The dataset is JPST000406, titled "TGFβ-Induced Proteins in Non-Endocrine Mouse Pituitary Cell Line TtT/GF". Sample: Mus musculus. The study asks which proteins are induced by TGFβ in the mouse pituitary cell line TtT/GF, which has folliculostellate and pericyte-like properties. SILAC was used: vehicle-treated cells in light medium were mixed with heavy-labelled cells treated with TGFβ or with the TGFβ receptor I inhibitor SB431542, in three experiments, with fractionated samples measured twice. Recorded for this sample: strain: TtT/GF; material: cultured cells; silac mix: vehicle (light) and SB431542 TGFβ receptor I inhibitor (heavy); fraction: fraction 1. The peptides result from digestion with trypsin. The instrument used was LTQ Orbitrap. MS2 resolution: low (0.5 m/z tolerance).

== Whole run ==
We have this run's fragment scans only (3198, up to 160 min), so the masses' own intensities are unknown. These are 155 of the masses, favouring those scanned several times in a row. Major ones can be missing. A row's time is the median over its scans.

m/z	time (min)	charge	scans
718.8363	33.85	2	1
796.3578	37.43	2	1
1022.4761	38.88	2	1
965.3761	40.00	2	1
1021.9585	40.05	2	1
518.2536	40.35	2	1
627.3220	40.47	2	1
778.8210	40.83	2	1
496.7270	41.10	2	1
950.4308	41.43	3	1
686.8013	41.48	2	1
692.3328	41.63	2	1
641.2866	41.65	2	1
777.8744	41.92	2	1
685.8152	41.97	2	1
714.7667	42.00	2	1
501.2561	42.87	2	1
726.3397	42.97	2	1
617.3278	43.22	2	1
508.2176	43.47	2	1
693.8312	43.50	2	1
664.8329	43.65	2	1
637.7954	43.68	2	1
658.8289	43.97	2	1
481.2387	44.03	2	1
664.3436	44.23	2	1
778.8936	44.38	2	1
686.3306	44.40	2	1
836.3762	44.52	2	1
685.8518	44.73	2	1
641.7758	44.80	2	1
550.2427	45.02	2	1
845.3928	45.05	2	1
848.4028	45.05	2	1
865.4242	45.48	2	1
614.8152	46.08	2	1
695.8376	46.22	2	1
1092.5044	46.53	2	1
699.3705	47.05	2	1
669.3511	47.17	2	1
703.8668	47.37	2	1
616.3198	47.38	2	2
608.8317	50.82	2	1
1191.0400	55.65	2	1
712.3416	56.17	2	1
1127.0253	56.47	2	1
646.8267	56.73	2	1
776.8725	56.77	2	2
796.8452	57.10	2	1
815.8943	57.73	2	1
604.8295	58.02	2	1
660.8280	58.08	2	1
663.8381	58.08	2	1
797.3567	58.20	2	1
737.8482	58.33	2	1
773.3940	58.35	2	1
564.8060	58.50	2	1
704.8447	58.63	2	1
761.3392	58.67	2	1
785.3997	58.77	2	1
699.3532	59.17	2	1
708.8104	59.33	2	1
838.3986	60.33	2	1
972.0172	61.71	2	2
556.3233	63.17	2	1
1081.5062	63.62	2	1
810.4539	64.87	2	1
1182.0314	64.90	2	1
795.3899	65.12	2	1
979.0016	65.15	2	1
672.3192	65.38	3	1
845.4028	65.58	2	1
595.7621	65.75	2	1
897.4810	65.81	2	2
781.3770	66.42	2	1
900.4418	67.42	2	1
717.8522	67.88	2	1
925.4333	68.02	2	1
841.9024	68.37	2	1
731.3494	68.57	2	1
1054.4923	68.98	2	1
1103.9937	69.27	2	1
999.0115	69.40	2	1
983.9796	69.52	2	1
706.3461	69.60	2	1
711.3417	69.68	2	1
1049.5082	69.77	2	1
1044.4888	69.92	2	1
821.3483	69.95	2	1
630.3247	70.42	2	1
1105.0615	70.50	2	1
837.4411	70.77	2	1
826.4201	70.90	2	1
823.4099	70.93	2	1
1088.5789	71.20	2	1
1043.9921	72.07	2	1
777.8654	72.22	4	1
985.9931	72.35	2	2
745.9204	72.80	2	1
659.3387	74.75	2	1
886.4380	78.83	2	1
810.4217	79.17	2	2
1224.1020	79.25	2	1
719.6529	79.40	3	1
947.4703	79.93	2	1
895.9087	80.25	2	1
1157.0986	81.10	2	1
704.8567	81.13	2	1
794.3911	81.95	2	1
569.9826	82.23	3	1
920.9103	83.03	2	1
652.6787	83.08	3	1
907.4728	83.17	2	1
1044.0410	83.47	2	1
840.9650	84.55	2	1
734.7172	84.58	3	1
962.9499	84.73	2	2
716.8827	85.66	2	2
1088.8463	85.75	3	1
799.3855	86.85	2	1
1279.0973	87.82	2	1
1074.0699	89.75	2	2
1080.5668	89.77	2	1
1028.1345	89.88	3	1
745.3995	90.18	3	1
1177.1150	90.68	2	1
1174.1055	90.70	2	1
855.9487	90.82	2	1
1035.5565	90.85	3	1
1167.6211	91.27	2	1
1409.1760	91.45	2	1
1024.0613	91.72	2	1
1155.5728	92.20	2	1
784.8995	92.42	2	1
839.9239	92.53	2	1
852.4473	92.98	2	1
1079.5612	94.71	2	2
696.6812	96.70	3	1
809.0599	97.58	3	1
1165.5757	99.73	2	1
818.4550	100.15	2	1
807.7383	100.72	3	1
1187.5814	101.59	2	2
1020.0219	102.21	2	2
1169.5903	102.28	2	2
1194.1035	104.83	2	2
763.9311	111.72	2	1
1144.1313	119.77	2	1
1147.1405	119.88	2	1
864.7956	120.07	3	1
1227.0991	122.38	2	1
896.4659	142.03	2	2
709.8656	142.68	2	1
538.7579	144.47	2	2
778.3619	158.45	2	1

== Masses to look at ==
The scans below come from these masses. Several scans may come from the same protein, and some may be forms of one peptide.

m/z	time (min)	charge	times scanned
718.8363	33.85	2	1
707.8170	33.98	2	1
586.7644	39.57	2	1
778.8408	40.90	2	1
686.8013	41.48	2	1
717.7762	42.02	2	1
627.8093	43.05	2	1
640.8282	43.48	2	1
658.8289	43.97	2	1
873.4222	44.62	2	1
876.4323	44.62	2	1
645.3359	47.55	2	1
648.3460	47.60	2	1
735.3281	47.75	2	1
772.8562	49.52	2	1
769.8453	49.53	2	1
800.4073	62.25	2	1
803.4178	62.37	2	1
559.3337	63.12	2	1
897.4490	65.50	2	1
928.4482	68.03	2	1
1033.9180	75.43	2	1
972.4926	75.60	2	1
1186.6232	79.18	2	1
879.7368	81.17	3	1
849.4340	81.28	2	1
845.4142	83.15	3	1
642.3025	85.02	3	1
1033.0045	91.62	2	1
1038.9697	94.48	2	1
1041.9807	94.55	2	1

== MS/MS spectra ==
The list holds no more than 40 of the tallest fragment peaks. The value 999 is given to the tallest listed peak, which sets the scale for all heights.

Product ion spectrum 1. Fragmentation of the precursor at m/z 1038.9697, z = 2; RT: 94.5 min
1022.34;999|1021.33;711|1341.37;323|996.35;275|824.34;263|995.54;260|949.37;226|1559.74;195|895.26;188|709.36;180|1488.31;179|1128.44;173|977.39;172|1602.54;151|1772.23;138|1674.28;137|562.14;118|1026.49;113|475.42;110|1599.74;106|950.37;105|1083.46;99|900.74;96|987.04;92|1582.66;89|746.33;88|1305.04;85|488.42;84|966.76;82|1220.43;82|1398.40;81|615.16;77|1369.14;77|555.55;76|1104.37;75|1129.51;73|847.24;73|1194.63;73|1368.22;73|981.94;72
Assignment: LGMTDAFEEGMADFSGIASK
Confidence: 99%
Source protein: NK13 (Serpinb6b, O08804)
Ions assigned: {"y5": 475.42, "y6": 562.14, "y7": 709.36, "y8": 824.34, "b8-H2O": 847.24, "y9": 895.26, "y10": 1026.49, "y11": 1083.46, "y12-H2O": 1194.63, "y13": 1341.37, "b13": 1368.22, "b13 iso1": 1369.14, "y14": 1488.31, "y15": 1559.74, "b15": 1602.54}

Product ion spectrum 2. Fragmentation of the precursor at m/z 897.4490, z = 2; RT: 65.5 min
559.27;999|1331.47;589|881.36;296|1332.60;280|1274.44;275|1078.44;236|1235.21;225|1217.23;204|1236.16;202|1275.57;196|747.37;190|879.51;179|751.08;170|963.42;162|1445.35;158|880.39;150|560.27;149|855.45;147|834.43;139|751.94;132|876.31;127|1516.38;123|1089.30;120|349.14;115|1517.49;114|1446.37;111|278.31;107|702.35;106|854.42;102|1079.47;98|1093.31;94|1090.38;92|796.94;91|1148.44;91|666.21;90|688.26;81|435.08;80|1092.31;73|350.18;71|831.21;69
Assignment: YEGIGPVDESGMPIAPR[Label:13C(6)]
Confidence: 99%
Source protein: Vinexin (Sorbs3, Q9R1Z8)
Ions assigned: {"y2": 278.31, "y3": 349.14, "a4": 435.08, "y5": 559.27, "y5 iso1": 560.27, "y13(2+)": 666.21, "a7": 688.26, "y7": 747.37, "b8": 831.21, "y8": 834.43, "y9": 963.42, "y10": 1078.44, "y10 iso1": 1079.47, "b12": 1235.21, "b12 iso1": 1236.16, "y12": 1274.44, "y12 iso1": 1275.57, "y13": 1331.47, "b14": 1445.35, "b14 iso1": 1446.37, "b15": 1516.38, "b15 iso1": 1517.49}

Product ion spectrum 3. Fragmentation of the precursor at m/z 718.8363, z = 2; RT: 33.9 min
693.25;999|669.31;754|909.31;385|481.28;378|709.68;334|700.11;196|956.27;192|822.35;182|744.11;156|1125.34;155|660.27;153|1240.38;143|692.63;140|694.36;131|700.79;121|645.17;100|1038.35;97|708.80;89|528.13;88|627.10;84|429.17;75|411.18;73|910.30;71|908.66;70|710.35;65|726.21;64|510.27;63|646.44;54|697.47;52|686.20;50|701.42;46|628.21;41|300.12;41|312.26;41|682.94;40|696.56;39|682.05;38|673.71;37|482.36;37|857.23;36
Assignment: VPDSESEPDTAQR[Label:13C(6)]
Confidence: 99%
Source protein: Ribosomal RNA processing protein 1 homolog B (Rrp1b, Q91YK2)
Ions assigned: {"y4": 481.28, "y4 iso1": 482.36, "b5": 528.13, "y12-H2O(2+)": 660.27, "y12(2+)": 669.31, "y6": 693.25, "y6 iso1": 694.36, "parent-H2O(2+)": 709.68, "b7-H2O": 726.21, "b7": 744.11, "y7": 822.35, "y8": 909.31, "y8 iso1": 910.30, "b9": 956.27, "y9": 1038.35, "y10": 1125.34, "y11": 1240.38}

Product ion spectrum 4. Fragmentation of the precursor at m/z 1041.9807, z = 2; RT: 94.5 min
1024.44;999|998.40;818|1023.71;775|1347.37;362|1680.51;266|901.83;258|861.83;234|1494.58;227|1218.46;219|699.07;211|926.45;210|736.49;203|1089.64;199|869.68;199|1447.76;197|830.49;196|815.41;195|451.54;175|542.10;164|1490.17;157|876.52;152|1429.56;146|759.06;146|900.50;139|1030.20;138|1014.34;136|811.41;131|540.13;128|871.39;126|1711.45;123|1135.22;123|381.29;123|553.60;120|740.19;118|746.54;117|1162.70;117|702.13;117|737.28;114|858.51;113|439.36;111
Against scan 1, the neutral mass is about 6.02 Da heavier. Shifted by that mass: scan 1's y8 to 830.49, y11 to 1089.64, y13 to 1347.37, y14 to 1494.58.
Assignment: LGMTDAFEEGMADFSGIASK[Label:13C(6)]
Confidence: 90%
Source protein: NK13 (Serpinb6b, O08804)
Ions assigned: {"b7": 736.49, "y8": 830.49, "y11": 1089.64, "y12": 1218.46, "y13": 1347.37, "y14": 1494.58, "y16": 1680.51}

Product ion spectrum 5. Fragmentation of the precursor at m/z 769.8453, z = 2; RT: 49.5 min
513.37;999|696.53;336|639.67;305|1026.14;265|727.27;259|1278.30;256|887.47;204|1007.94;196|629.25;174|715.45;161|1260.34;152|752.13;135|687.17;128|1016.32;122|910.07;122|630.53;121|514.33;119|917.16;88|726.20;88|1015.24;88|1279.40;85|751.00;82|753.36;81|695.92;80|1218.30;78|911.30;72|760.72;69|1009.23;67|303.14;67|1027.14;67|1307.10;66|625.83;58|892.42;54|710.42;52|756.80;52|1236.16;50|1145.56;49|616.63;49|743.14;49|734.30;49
Assignment: YDDEEC[Carbamidomethyl]TLPIAGR
Confidence: 99%
Source protein: Fibrillin-1 (Fbn1, Q61554)
Ions assigned: {"y3": 303.14, "y5": 513.37, "y5 iso1": 514.33, "y11(2+)": 630.53, "y7-NH3": 710.42, "y7": 727.27, "parent-H2O(2+)": 760.72, "y8": 887.47, "b8-NH3": 1009.23, "y9": 1016.32, "b8": 1026.14, "b8 iso1": 1027.14, "y10": 1145.56, "b10-H2O": 1218.30, "b10": 1236.16, "y11": 1260.34}

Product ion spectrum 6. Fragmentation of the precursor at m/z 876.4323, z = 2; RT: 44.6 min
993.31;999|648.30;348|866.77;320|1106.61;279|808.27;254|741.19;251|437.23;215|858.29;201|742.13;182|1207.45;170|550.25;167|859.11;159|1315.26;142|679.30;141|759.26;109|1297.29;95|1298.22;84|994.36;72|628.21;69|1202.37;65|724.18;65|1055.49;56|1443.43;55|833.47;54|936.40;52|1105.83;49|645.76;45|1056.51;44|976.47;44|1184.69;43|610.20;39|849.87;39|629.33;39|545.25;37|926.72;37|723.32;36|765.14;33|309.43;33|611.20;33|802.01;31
Assignment: LSDDNTIGQEEIQQR[Label:13C(6)]
Confidence: 99%
Source protein: Spectrin alpha chain, non-erythrocytic 1 (Sptan1, P16546)
Ions assigned: {"y3": 437.23, "b5": 545.25, "y4": 550.25, "b6-H2O": 628.21, "y5": 679.30, "b7-H2O": 741.19, "b7": 759.26, "y6": 808.27, "y7": 936.40, "y8-NH3": 976.47, "y8": 993.31, "y8 iso1": 994.36, "b10-H2O": 1055.49, "b10-H2O iso1": 1056.51, "y9": 1106.61, "b11": 1202.37, "y10": 1207.45, "b12-H2O": 1297.29, "b12-H2O iso1": 1298.22, "b12": 1315.26, "b13": 1443.43}

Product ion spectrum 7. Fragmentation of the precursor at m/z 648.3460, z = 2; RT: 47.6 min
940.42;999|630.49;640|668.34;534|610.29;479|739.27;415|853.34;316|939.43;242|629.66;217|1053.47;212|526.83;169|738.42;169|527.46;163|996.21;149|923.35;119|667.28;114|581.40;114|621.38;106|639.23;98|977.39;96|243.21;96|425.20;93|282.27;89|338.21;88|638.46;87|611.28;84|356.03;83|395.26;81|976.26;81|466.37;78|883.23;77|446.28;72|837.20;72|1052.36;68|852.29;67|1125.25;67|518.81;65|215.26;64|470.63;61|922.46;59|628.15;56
Assignment: ELISNASDALEK[Label:13C(6)]
Confidence: 99%
Source protein: Heat shock protein 75 kDa, mitochondrial (Trap1, Q9CQN1)
Ions assigned: {"a2": 215.26, "b2": 243.21, "y2": 282.27, "b3-H2O": 338.21, "b3": 356.03, "y3": 395.26, "b4-H2O": 425.20, "y4": 466.37, "y9(2+)": 470.63, "y10(2+)": 527.46, "y5": 581.40, "b6-H2O": 610.29, "b6": 628.15, "parent-H2O(2+)": 639.23, "y6": 668.34, "y7": 739.27, "y8": 853.34, "b9-H2O": 883.23, "y9-H2O": 922.46, "y9-NH3": 923.35, "y9": 940.42, "y10": 1053.47}

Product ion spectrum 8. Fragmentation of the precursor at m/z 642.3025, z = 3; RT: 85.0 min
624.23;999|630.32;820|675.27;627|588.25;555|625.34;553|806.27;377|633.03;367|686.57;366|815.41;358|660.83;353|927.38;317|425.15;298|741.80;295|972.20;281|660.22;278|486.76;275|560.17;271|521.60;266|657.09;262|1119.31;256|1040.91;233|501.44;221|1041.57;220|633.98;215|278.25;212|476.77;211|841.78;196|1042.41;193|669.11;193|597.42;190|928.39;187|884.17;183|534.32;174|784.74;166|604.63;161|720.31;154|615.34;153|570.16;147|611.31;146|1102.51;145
Assignment: EVQGNESDLFMSYFPR[Label:13C(6)]
Confidence: 99%
Source protein: Macrophage-capping protein (Capg, P24452)
Ions assigned: {"y2": 278.25, "y3": 425.15, "b9(2+)": 486.76, "b10(2+)": 560.17, "y4-H2O": 570.16, "y4": 588.25, "b6": 657.09, "b12-H2O(2+)": 660.22, "b12(2+)": 669.11, "y5": 675.27, "b13-H2O(2+)": 741.80, "y13(2+)": 784.74, "y6": 806.27, "b14-H2O(2+)": 815.41, "b9": 972.20, "b10": 1119.31}

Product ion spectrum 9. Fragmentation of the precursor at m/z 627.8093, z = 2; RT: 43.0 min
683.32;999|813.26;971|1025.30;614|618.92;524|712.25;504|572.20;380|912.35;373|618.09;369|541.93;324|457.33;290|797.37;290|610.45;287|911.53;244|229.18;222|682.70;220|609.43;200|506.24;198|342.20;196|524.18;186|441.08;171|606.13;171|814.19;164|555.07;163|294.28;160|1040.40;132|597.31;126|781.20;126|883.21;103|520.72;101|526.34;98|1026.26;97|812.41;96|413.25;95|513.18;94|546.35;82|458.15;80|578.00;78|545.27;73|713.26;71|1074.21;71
Assignment: VDENNPEYLR[Label:13C(6)]
Confidence: 99%
Source protein: Alpha-adducin (Add1, Q9QYC0)
Ions assigned: {"y2": 294.28, "y5(2+)": 342.20, "b4-NH3": 441.08, "y3": 457.33, "y8(2+)": 520.72, "b5-NH3": 555.07, "b5": 572.20, "y9(2+)": 578.00, "parent-H2O(2+)": 618.92, "y5": 683.32, "b7-NH3": 781.20, "y6": 797.37, "y7": 911.53, "y8": 1040.40, "b9": 1074.21}

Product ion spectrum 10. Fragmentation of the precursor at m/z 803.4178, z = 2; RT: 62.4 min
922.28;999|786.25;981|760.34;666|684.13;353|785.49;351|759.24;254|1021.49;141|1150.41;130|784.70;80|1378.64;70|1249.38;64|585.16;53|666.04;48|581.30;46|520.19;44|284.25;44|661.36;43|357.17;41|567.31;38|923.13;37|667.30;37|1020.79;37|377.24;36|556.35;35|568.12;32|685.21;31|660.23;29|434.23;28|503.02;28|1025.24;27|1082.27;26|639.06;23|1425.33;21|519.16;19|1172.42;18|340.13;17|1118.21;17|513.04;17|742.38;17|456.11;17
Assignment: VQEVEVPEDFGPVR[Label:13C(6)]
Confidence: 99%
Source protein: Echinoderm microtubule-associated protein-like 2 (Eml2, Q7TNG5)
Ions assigned: {"b3-NH3": 340.13, "b3": 357.17, "y3": 377.24, "y4": 434.23, "b4": 456.11, "b5-H2O": 567.31, "y5": 581.30, "b5": 585.16, "b6-NH3": 667.30, "b6": 684.13, "b6 iso1": 685.21, "y8": 922.28, "y8 iso1": 923.13, "y9": 1021.49, "b9": 1025.24, "y10": 1150.41, "b10": 1172.42, "y11": 1249.38, "y12": 1378.64}

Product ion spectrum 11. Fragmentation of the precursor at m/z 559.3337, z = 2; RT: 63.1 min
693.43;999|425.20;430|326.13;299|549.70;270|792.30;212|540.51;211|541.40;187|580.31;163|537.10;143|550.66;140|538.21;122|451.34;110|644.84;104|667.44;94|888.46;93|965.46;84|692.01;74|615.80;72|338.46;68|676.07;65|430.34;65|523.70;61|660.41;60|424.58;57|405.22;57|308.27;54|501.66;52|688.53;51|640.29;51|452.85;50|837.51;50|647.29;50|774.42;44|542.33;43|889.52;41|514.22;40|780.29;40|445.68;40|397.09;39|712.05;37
Assignment: DPLVIELGQK[Label:13C(6)]
Confidence: 99%
Source protein: Peptidyl-prolyl cis-trans isomerase FKBP11 (Fkbp11, Q9D1M7)
Ions assigned: {"b3-H2O": 308.27, "b3": 326.13, "b4": 425.20, "y4": 451.34, "y5": 580.31, "b6": 667.44, "y6": 693.43, "y7-H2O": 774.42, "b7": 780.29, "y7": 792.30, "b8": 837.51, "y8-NH3": 888.46, "y8-NH3 iso1": 889.52, "b9": 965.46}

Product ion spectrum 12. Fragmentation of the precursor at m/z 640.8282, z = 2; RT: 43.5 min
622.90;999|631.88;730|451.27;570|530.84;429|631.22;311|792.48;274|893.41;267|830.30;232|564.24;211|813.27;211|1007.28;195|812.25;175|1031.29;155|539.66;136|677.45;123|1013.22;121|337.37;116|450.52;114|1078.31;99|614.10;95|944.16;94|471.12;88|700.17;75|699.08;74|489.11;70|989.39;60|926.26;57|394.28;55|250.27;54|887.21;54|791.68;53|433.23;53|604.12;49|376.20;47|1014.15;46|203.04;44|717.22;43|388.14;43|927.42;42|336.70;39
Assignment: EHSPLPMRADK
Confidence: 90%
Source protein: Uncharacterized protein (1110008E08Rik, Q9D1H3)
Ions assigned: {"b4-H2O": 433.23, "b4": 451.27, "y4-H2O": 471.12, "y4": 489.11, "b5": 564.24, "parent-H2O(2+)": 631.88, "y6-NH3": 700.17, "y6": 717.22, "b7": 792.48, "y7-NH3": 813.27, "y7": 830.30}

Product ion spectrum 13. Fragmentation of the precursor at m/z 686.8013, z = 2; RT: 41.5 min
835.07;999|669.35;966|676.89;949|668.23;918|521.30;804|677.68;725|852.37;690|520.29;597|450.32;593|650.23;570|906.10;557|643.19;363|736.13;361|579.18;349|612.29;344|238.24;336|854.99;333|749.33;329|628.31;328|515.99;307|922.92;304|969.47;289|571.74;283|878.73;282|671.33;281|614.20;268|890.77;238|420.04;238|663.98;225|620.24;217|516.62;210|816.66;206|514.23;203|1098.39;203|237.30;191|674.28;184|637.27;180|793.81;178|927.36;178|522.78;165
Assignment: C[Carbamidomethyl]NEGYEVAPDGR[Label:13C(6)]
Confidence: 99%
Source protein: Fibrillin-1 (Fbn1, Q61554)
Ions assigned: {"y2": 238.24, "y4": 450.32, "y5": 521.30, "y6": 620.24, "y7": 749.33, "b7": 852.37, "y9": 969.47, "y10": 1098.39}

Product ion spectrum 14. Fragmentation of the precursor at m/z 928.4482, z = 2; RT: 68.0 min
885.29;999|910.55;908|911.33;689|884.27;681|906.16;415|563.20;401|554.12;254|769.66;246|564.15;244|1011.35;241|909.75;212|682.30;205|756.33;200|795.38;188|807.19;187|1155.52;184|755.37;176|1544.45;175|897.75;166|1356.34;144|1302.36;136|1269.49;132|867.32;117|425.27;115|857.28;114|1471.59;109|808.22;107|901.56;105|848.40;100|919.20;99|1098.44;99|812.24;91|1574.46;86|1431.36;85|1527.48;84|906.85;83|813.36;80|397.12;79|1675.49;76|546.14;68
Assignment: AALEDSNGSSELQEIMR[Label:13C(6)]
Confidence: 99%
Source protein: Epidermal growth factor receptor kinase substrate 8 (Eps8, Q08509)
Ions assigned: {"y3": 425.27, "y4": 554.12, "y5": 682.30, "y6": 795.38, "y15-H2O(2+)": 848.40, "y15(2+)": 857.28, "parent-H2O(2+)": 919.20, "y8": 1011.35, "y9": 1098.44, "y10": 1155.52, "y11": 1269.49, "b13": 1302.36, "y12": 1356.34, "b14": 1431.36, "y13": 1471.59, "b15-NH3": 1527.48, "b15": 1544.45, "b16": 1675.49}

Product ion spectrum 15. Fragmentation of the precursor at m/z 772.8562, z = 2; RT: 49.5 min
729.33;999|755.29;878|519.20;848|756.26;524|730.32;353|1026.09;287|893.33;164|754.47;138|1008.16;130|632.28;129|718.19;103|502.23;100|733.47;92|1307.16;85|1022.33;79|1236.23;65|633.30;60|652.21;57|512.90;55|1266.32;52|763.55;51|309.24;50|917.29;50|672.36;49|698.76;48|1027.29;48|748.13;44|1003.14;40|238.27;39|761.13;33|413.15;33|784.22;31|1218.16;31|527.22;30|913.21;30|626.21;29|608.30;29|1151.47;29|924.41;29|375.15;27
Against scan 5, the neutral mass is about 6.02 Da heavier. The peaks in common include that scan's b8 and b10. Moved by the same mass: scan 5's y3 to 309.24, y5 to 519.20, y7 to 733.47, y8 to 893.33, y9 to 1022.33.
Assignment: YDDEEC[Carbamidomethyl]TLPIAGR[Label:13C(6)]
Confidence: 99%
Source protein: Fibrillin-1 (Fbn1, Q61554)
Ions assigned: {"y3": 309.24, "y5-NH3": 502.23, "y5": 519.20, "y6": 632.28, "y6 iso1": 633.30, "b5": 652.21, "y7": 733.47, "a6": 784.22, "y8": 893.33, "b7": 913.21, "b8-H2O": 1008.16, "y9": 1022.33, "b8": 1026.09, "b8 iso1": 1027.29, "y10": 1151.47, "b10-H2O": 1218.16, "b10": 1236.23, "y11": 1266.32, "b11": 1307.16}

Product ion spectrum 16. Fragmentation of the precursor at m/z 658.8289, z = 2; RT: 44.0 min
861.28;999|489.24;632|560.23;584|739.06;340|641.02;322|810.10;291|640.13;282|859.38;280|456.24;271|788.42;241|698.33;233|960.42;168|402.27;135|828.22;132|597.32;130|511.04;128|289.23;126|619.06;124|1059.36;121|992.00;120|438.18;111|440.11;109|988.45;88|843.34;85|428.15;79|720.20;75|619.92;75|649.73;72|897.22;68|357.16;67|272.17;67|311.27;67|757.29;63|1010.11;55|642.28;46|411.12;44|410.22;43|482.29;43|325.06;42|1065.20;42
Assignment: GGELVYTDTEAR[Label:13C(6)]
Confidence: 95%
Source protein: Plectin (Plec, Q9QXS1)
Ions assigned: {"b4": 357.16, "a5": 428.15, "b5-H2O": 438.18, "b5": 456.24, "y4": 482.29, "y5": 597.32, "parent-H2O(2+)": 649.73, "y6": 698.33, "b7": 720.20, "y7-H2O": 843.34, "y7": 861.28, "y8": 960.42}

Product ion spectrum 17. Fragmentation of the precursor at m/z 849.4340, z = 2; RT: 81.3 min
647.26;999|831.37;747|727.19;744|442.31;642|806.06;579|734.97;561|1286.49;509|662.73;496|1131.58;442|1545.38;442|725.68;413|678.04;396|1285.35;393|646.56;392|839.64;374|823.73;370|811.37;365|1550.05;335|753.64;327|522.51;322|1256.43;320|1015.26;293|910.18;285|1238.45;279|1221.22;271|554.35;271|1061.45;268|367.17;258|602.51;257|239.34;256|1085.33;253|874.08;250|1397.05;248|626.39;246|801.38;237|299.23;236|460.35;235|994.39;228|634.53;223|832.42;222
Assignment: ANLISEDIESAISDSK[Label:13C(6)]
Confidence: 40%
Source protein: Epidermal growth factor receptor kinase substrate 8 (Eps8, Q08509), if the peptide is right
Ions assigned: {"b3": 299.23, "y4": 442.31, "y6": 626.39, "b12-H2O": 1238.45, "b12": 1256.43, "y12": 1286.49, "b15": 1545.38}

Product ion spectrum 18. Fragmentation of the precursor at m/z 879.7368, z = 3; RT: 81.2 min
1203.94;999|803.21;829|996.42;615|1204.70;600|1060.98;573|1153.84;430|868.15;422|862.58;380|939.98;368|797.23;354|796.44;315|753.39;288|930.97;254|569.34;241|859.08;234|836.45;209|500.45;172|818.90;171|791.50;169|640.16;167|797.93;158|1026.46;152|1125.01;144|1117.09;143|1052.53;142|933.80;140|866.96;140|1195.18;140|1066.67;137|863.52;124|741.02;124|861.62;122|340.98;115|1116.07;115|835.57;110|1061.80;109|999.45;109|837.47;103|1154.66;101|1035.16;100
Assignment: TETGQELEC[Carbamidomethyl]LQDHLDDLAVEC[Carbamidomethyl]R[Label:13C(6)]
Confidence: 99%
Source protein: Golgi apparatus protein 1 (Glg1, Q61543)
Ions assigned: {"y2": 340.98, "y4": 569.34, "y5": 640.16, "y6": 753.39, "y20(3+)": 803.21, "b14-H2O(2+)": 818.90, "y7": 868.15, "y15-H2O(2+)": 930.97, "b16-H2O(2+)": 933.80, "y15(2+)": 939.98, "y16(2+)": 996.42, "b17(2+)": 999.45, "b18(2+)": 1035.16, "y17(2+)": 1060.98, "y18-H2O(2+)": 1116.07, "y18(2+)": 1125.01, "y19(2+)": 1153.84, "y20-H2O(2+)": 1195.18, "y20(2+)": 1203.94}

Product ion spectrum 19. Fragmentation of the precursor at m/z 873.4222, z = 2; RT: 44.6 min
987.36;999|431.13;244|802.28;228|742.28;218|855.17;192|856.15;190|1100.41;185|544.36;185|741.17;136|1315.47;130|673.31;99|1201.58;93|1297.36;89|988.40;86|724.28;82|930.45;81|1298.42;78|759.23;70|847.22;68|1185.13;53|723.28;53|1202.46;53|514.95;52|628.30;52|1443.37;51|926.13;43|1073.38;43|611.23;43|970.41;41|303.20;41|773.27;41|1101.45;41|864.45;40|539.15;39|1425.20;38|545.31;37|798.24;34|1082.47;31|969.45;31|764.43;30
Against scan 6, this peptide measures about 6.02 Da lighter. The peaks in common include that scan's b7 and b13. Moved by the same mass: scan 6's y4 to 544.36, y5 to 673.31, y6 to 802.28, y7 to 930.45, y8 to 987.36.
Assignment: LSDDNTIGQEEIQQR
Confidence: 99%
Source protein: Spectrin alpha chain, non-erythrocytic 1 (Sptan1, P16546)
Ions assigned: {"y2": 303.20, "y3 or b4": 431.13, "y4": 544.36, "b6-H2O": 628.30, "y5": 673.31, "b7-H2O": 741.17, "b7-NH3": 742.28, "b7": 759.23, "y13-H2O(2+)": 764.43, "y13(2+)": 773.27, "b8-H2O": 798.24, "y6": 802.28, "parent-H2O(2+)": 864.45, "b9-H2O": 926.13, "y7": 930.45, "y8-H2O": 969.45, "y8-NH3": 970.41, "y8": 987.36, "y8 iso1": 988.40, "b10": 1073.38, "y9-H2O": 1082.47, "y9": 1100.41, "y9 iso1": 1101.45, "y10": 1201.58, "b12-H2O or y11-H2O": 1297.36, "y11 or b12": 1315.47, "b13": 1443.37}

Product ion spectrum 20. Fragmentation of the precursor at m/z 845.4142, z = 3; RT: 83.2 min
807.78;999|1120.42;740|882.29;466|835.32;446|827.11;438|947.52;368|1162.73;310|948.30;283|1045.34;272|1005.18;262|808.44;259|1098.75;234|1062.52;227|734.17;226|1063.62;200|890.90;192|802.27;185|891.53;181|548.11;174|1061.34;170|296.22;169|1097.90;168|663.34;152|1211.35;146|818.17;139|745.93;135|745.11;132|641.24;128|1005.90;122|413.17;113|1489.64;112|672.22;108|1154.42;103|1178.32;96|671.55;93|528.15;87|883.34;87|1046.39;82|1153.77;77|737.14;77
Assignment: LPEADDIQYPSMLLLTADHDDR[Label:13C(6)]
Confidence: 99%
Source protein: Prolyl endopeptidase (Prep, Q9QUR6)
Ions assigned: {"y2": 296.22, "y4": 548.11, "b6": 641.24, "b12-H2O(2+) or b12-NH3(2+)": 672.22, "y6": 734.17, "y13(2+)": 745.11, "y21(3+)": 807.78, "y7-NH3": 818.17, "y14(2+)": 827.11, "y7": 835.32, "b8": 882.29, "b8 iso1": 883.34, "y15(2+)": 890.90, "y16(2+)": 947.52, "y8": 948.30, "y17(2+)": 1005.18, "b9": 1045.34, "b9 iso1": 1046.39, "y9": 1061.34, "y18(2+) or b19(2+)": 1062.52, "y19(2+)": 1097.90, "b20(2+)": 1120.42, "y20(2+)": 1162.73, "y21(2+) or b11-H2O": 1211.35, "y13": 1489.64}

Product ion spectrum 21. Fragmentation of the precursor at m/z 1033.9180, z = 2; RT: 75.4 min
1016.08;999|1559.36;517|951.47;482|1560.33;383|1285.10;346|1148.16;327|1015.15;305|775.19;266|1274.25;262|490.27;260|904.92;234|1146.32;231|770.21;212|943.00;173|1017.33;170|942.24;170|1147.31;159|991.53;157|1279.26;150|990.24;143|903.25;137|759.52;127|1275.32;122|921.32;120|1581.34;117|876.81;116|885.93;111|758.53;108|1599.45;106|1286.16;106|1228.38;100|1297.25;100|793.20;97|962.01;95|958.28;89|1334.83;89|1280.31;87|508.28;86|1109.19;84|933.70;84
Assignment: EEK[Label:13C(6)]DPGMGAMGGMGGGMGGGMF
Confidence: 90%
Source protein: 60 kDa heat shock protein, mitochondrial (Hspd1, P63038)
Ions assigned: {"b4-H2O": 490.27, "b4": 508.28, "y9": 770.21, "b7-H2O": 775.19, "b7": 793.20, "b20(2+)": 885.93, "b9-H2O": 903.25, "y20(2+)": 904.92, "b9": 921.32, "b21(2+)": 951.47, "y11": 958.28, "y12": 1015.15, "b11": 1109.19, "y13": 1146.32, "y13 iso1": 1147.31, "y15": 1274.25, "y15 iso1": 1275.32, "b13-H2O": 1279.26, "b13-H2O iso1": 1280.31, "b13": 1297.25, "y18": 1559.36, "y18 iso1": 1560.33, "b17-H2O": 1581.34, "b17": 1599.45}

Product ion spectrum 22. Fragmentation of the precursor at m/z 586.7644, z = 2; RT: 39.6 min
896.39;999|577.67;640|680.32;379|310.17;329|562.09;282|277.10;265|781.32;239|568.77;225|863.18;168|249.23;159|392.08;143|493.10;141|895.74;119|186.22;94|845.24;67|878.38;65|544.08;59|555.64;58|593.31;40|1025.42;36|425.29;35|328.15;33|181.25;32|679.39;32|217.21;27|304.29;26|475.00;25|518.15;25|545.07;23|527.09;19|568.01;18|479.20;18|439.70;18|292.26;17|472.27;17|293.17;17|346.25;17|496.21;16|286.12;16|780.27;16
Assignment: FEDTSPADER[Label:13C(6)]
Confidence: 99%
Source protein: Heat shock protein 75 kDa, mitochondrial (Trap1, Q9CQN1)
Ions assigned: {"y1": 181.25, "a2": 249.23, "b2": 277.10, "y2": 310.17, "b3": 392.08, "y3": 425.29, "b4": 493.10, "y4": 496.21, "b5-H2O": 562.09, "parent-H2O(2+)": 577.67, "y5": 593.31, "y6": 680.32, "y7": 781.32, "b8-H2O": 845.24, "b8": 863.18, "y8-H2O": 878.38, "y8": 896.39, "y9": 1025.42}

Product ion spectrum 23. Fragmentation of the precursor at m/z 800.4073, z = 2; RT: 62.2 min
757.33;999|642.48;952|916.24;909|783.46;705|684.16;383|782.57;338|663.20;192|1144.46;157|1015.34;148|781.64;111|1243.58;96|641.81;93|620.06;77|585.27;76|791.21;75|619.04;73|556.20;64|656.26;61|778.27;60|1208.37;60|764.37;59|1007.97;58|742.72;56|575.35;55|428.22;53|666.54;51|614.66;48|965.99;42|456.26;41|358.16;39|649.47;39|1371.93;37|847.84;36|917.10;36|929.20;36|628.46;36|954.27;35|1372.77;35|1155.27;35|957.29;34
Relative to scan 10, the neutral mass is about 6.02 Da lighter. The peaks in common include scan 10's b4, b5 and b6. Shifted by that mass: that scan's y5 to 575.35, y8 to 916.24, y9 to 1015.34, y10 to 1144.46, y11 to 1243.58.
Assignment: VQEVEVPEDFGPVR
Confidence: 99%
Source protein: Echinoderm microtubule-associated protein-like 2 (Eml2, Q7TNG5)
Ions assigned: {"b4": 456.26, "y5": 575.35, "b5": 585.27, "a6": 656.26, "b6": 684.16, "b7-NH3": 764.37, "b7": 781.64, "y8": 916.24, "y8 iso1": 917.10, "y9": 1015.34, "y10": 1144.46, "y11": 1243.58}

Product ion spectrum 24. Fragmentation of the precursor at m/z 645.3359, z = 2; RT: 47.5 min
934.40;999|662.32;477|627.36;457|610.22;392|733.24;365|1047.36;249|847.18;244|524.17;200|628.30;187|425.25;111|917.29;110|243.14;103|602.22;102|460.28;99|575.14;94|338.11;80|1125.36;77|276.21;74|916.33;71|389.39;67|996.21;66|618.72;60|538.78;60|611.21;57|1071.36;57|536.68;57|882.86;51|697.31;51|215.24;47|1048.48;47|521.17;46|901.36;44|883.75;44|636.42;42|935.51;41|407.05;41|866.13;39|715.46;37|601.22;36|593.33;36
Compared with scan 7, the neutral mass is about 6.02 Da lighter. Shared peaks include that scan's b2. Moved by the same mass: scan 7's y2 to 276.21, y3 to 389.39, y4 to 460.28, y5 to 575.14, y6 to 662.32.
Assignment: ELISNASDALEK
Confidence: 99%
Source protein: Heat shock protein 75 kDa, mitochondrial (Trap1, Q9CQN1)
Ions assigned: {"a2": 215.24, "b2": 243.14, "y2": 276.21, "b3-H2O": 338.11, "y3": 389.39, "b4-H2O": 425.25, "y4": 460.28, "y10(2+)": 524.17, "y5": 575.14, "b6-H2O": 610.22, "parent-H2O(2+)": 636.42, "y6": 662.32, "b7-H2O": 697.31, "y7": 733.24, "y8": 847.18, "b9": 901.36, "y9-H2O": 916.33, "y9-NH3": 917.29, "y9": 934.40, "y9 iso1": 935.51, "y10": 1047.36, "y10 iso1": 1048.48}

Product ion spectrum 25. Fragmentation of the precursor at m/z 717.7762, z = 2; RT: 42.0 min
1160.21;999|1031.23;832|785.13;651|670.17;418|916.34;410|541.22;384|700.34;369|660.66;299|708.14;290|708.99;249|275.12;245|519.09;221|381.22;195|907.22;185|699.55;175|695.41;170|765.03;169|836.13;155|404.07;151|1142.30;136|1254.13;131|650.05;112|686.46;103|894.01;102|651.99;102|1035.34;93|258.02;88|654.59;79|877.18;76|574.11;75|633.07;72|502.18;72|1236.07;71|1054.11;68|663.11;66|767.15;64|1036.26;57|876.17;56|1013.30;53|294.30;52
Assignment: NC[Carbamidomethyl]EDMDEC[Carbamidomethyl]SIR[Label:13C(6)]
Confidence: 99%
Source protein: Fibrillin-1 (Fbn1, Q61554)
Ions assigned: {"b2-NH3": 258.02, "b2": 275.12, "y2": 294.30, "y3": 381.22, "b3": 404.07, "b4-NH3": 502.18, "b4": 519.09, "y4": 541.22, "b5-NH3": 633.07, "b5": 650.05, "y10(2+)": 660.66, "y5": 670.17, "b6": 765.03, "y6-H2O": 767.15, "y6": 785.13, "b7-H2O": 876.17, "b7-NH3": 877.18, "b7": 894.01, "y7": 916.34, "y8-H2O": 1013.30, "y8": 1031.23, "b8": 1054.11, "y9-H2O": 1142.30, "y9": 1160.21, "b10-H2O": 1236.07, "b10": 1254.13}

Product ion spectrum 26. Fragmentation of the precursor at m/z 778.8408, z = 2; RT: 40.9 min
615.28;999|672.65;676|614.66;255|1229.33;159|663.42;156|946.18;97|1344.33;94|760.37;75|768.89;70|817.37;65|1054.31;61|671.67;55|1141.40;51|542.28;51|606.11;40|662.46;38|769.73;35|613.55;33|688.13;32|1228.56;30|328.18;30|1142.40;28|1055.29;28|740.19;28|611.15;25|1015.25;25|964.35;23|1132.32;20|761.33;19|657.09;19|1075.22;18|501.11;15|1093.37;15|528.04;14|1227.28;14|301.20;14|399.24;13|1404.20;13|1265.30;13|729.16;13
Assignment: LVDPGEEC[Carbamidomethyl]DC[Carbamidomethyl]GTAK[Label:13C(6)]
Confidence: 99%
Source protein: Disintegrin and metalloproteinase domain-containing protein 9 (Adam9, Q61072)
Ions assigned: {"b3": 328.18, "y5": 542.28, "y11-H2O(2+)": 606.11, "b6": 611.15, "y11(2+)": 615.28, "y6": 657.09, "y12-H2O(2+)": 663.42, "y12(2+)": 672.65, "b7": 740.19, "y7": 817.37, "y8": 946.18, "b9": 1015.25, "y10": 1132.32, "y11": 1229.33, "y12": 1344.33}

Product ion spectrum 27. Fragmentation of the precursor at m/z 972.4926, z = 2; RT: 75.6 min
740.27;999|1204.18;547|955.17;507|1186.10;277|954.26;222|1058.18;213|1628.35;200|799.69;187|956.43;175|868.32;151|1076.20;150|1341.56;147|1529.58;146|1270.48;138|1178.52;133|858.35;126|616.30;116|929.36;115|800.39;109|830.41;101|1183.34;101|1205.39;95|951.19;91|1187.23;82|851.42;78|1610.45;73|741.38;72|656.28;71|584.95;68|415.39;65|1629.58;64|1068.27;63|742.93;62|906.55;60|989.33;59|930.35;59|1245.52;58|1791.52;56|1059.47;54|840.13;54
Assignment: ELC[Carbamidomethyl]SLASDLSQPDLVYK[Label:13C(6)]
Confidence: 99%
Source protein: Proteasome adapter and scaffold protein ECM29 (Ecpas, Q6PDI5)
Ions assigned: {"b5-H2O": 584.95, "b6-H2O": 656.28, "y6": 740.27, "y6 iso1": 741.38, "b7-H2O": 742.93, "b8-H2O": 858.35, "y7": 868.32, "y8": 955.17, "b9": 989.33, "b10-H2O": 1058.18, "y9": 1068.27, "b10": 1076.20, "y10": 1183.34, "b11": 1204.18, "y11": 1270.48, "y12": 1341.56, "b14": 1529.58, "b15-H2O": 1610.45, "b15": 1628.35, "b16": 1791.52}

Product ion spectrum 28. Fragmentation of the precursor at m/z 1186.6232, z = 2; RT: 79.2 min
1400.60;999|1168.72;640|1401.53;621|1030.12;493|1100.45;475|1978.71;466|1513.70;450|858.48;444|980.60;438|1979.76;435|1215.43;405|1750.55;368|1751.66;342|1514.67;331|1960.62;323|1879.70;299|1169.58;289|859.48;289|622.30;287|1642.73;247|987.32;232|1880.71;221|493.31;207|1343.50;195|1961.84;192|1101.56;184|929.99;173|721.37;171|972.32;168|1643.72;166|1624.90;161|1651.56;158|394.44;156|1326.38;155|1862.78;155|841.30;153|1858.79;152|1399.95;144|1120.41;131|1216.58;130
Assignment: EAIVTSEELGQDLEHVEVLQK[Label:13C(6)]
Confidence: 99%
Source protein: Spectrin alpha chain, non-erythrocytic 1 (Sptan1, P16546)
Ions assigned: {"y4": 493.31, "y5": 622.30, "y6": 721.37, "b8-H2O or y7-NH3": 841.30, "y7": 858.48, "y7 iso1": 859.48, "y16(2+)": 929.99, "b9": 972.32, "y17(2+)": 980.60, "y8": 987.32, "y18(2+)": 1030.12, "y9": 1100.45, "y9 iso1": 1101.56, "y10": 1215.43, "y10 iso1": 1216.58, "y11": 1343.50, "y12": 1400.60, "y12 iso1": 1401.53, "y13": 1513.70, "y14": 1642.73, "y14 iso1": 1643.72, "b15": 1651.56, "b16": 1750.55, "b16 iso1": 1751.66, "y16": 1858.79, "b17-NH3": 1862.78, "b17": 1879.70, "b17 iso1": 1880.71, "b18": 1978.71, "b18 iso1": 1979.76}

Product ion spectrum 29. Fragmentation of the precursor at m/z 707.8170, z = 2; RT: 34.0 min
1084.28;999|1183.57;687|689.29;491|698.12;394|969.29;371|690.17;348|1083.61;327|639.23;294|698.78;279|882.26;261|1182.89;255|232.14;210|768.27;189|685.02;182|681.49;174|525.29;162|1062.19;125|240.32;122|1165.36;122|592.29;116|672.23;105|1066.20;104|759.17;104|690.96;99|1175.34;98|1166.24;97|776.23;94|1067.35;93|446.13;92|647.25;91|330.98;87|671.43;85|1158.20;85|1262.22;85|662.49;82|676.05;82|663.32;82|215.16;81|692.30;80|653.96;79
Assignment: AC[Carbamidomethyl]VDSNENGDLSK[Label:13C(6)]
Confidence: 99%
Source protein: Tripeptidyl-peptidase 2 (Tpp2, Q64514)
Ions assigned: {"b2": 232.14, "b3": 330.98, "b4": 446.13, "y5": 525.29, "y11(2+)": 592.29, "y6": 639.23, "b6": 647.25, "y12(2+)": 672.23, "parent-H2O(2+)": 698.78, "b7-NH3": 759.17, "y7": 768.27, "b7": 776.23, "y8": 882.26, "y9": 969.29, "b10": 1062.19, "y10": 1084.28, "b11-NH3": 1158.20, "y11-H2O": 1165.36, "y11-H2O iso1": 1166.24, "b11": 1175.34, "y11": 1183.57, "b12": 1262.22}

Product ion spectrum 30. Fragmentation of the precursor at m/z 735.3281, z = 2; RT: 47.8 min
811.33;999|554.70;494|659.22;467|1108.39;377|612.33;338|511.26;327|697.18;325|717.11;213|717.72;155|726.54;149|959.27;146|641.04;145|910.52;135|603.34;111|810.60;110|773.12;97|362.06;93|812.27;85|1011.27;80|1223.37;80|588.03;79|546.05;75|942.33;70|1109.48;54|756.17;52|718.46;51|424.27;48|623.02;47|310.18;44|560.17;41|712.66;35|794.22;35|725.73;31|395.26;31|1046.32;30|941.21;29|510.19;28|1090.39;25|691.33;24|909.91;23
Assignment: MDDPTVNWSNER[Label:13C(6)]
Confidence: 99%
Source protein: Eukaryotic peptide chain release factor GTP-binding subunit ERF3A (Gspt1, Q8R050)
Ions assigned: {"y2": 310.18, "b3": 362.06, "y3": 424.27, "y4": 511.26, "y9(2+)": 554.70, "b5": 560.17, "y10-H2O(2+)": 603.34, "y10(2+)": 612.33, "b6-H2O": 641.04, "b6": 659.22, "y5": 697.18, "parent-H2O(2+)": 726.54, "b7-NH3": 756.17, "b7": 773.12, "y6-NH3": 794.22, "y6": 811.33, "y6 iso1": 812.27, "y7": 910.52, "b8-H2O": 941.21, "b8-NH3": 942.33, "b8": 959.27, "y8": 1011.27, "b9": 1046.32, "y9-H2O": 1090.39, "y9": 1108.39, "y9 iso1": 1109.48, "y10": 1223.37}

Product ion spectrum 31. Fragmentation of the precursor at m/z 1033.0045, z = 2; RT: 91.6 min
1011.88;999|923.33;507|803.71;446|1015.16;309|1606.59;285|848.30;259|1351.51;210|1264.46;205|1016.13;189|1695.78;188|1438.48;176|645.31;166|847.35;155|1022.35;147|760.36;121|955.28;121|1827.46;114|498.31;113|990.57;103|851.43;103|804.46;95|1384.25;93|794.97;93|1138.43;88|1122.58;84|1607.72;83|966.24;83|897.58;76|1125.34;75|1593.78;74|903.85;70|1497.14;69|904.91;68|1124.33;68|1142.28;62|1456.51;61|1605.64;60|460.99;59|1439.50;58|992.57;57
Assignment: EELSPASSGNAVYDFFIGR[Label:13C(6)]
Confidence: 99%
Source protein: Delta(14)-sterol reductase LBR (Lbr, Q3U9G9)
Ions assigned: {"y4": 498.31, "y5": 645.31, "y6": 760.36, "y15-H2O(2+)": 794.97, "y15(2+)": 803.71, "y16(2+)": 847.35, "y17(2+)": 903.85, "y7": 923.33, "b10-NH3": 955.28, "y8": 1022.35, "b12-H2O": 1124.33, "b12-NH3": 1125.34, "b12": 1142.28, "y11": 1264.46, "y12": 1351.51, "y13": 1438.48, "y13 iso1": 1439.50, "y15": 1606.59, "y15 iso1": 1607.72, "b17": 1827.46}

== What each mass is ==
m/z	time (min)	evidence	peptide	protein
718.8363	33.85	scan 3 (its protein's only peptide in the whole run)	VPDSESEPDTAQR[Label:13C(6)]	Rrp1b (rests on one peptide)
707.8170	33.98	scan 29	AC[Carbamidomethyl]VDSNENGDLSK[Label:13C(6)]	Tpp2
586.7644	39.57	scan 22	FEDTSPADER[Label:13C(6)]	Trap1
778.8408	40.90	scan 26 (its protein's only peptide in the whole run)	LVDPGEEC[Carbamidomethyl]DC[Carbamidomethyl]GTAK[Label:13C(6)]	Adam9 (rests on one peptide)
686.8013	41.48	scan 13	C[Carbamidomethyl]NEGYEVAPDGR[Label:13C(6)]	Fbn1
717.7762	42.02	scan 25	NC[Carbamidomethyl]EDMDEC[Carbamidomethyl]SIR[Label:13C(6)]	Fbn1
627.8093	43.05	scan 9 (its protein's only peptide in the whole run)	VDENNPEYLR[Label:13C(6)]	Add1 (rests on one peptide)
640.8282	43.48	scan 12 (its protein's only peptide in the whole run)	EHSPLPMRADK	Uncharacterized protein (Q9D1H3) (rests on one peptide)
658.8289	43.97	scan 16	GGELVYTDTEAR[Label:13C(6)]	Plec
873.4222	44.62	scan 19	LSDDNTIGQEEIQQR	Sptan1
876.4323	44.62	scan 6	LSDDNTIGQEEIQQR[Label:13C(6)]	Sptan1
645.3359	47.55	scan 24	ELISNASDALEK	Trap1
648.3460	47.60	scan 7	ELISNASDALEK[Label:13C(6)]	Trap1
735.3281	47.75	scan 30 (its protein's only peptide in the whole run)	MDDPTVNWSNER[Label:13C(6)]	Gspt1 (rests on one peptide)
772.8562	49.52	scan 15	YDDEEC[Carbamidomethyl]TLPIAGR[Label:13C(6)]	Fbn1
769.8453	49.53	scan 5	YDDEEC[Carbamidomethyl]TLPIAGR	Fbn1
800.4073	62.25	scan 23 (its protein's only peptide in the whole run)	VQEVEVPEDFGPVR	Eml2 (rests on one peptide)
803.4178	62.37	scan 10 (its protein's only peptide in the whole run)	VQEVEVPEDFGPVR[Label:13C(6)]	Eml2 (rests on one peptide)
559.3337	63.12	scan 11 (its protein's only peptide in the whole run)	DPLVIELGQK[Label:13C(6)]	Fkbp11 (rests on one peptide)
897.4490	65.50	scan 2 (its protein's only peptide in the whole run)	YEGIGPVDESGMPIAPR[Label:13C(6)]	Sorbs3 (rests on one peptide)
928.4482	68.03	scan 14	AALEDSNGSSELQEIMR[Label:13C(6)]	Eps8
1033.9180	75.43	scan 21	EEK[Label:13C(6)]DPGMGAMGGMGGGMGGGMF	Hspd1
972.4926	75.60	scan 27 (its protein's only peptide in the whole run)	ELC[Carbamidomethyl]SLASDLSQPDLVYK[Label:13C(6)]	Ecpas (rests on one peptide)
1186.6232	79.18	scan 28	EAIVTSEELGQDLEHVEVLQK[Label:13C(6)]	Sptan1
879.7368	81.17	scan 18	TETGQELEC[Carbamidomethyl]LQDHLDDLAVEC[Carbamidomethyl]R[Label:13C(6)]	Glg1
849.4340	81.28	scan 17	ANLISEDIESAISDSK[Label:13C(6)] (only a guess)	Eps8, if the peptide is right
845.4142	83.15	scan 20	LPEADDIQYPSMLLLTADHDDR[Label:13C(6)]	Prep
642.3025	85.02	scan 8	EVQGNESDLFMSYFPR[Label:13C(6)]	Capg
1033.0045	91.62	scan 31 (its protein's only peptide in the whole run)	EELSPASSGNAVYDFFIGR[Label:13C(6)]	Lbr (rests on one peptide)
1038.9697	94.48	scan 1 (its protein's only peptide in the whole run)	LGMTDAFEEGMADFSGIASK	Serpinb6b (rests on one peptide)
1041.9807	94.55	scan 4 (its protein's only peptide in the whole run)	LGMTDAFEEGMADFSGIASK[Label:13C(6)]	Serpinb6b (rests on one peptide)

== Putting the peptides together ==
- Scans 5, 13, 15 and 25: 3 peptides of Fibrillin-1 (Fbn1, Q61554). These scans cover residues 571-581, 964-976 and 1960-1971 of its 2873 residues.
- Scans 6, 19 and 28: 2 peptides of Spectrin alpha chain, non-erythrocytic 1 (Sptan1, P16546). These scans cover residues 169-189 and 1830-1844 of its 2472 residues.
- Scans 7, 22 and 24: 2 peptides of Heat shock protein 75 kDa, mitochondrial (Trap1, Q9CQN1). These scans cover residues 117-128 and 566-575 of its 706 residues.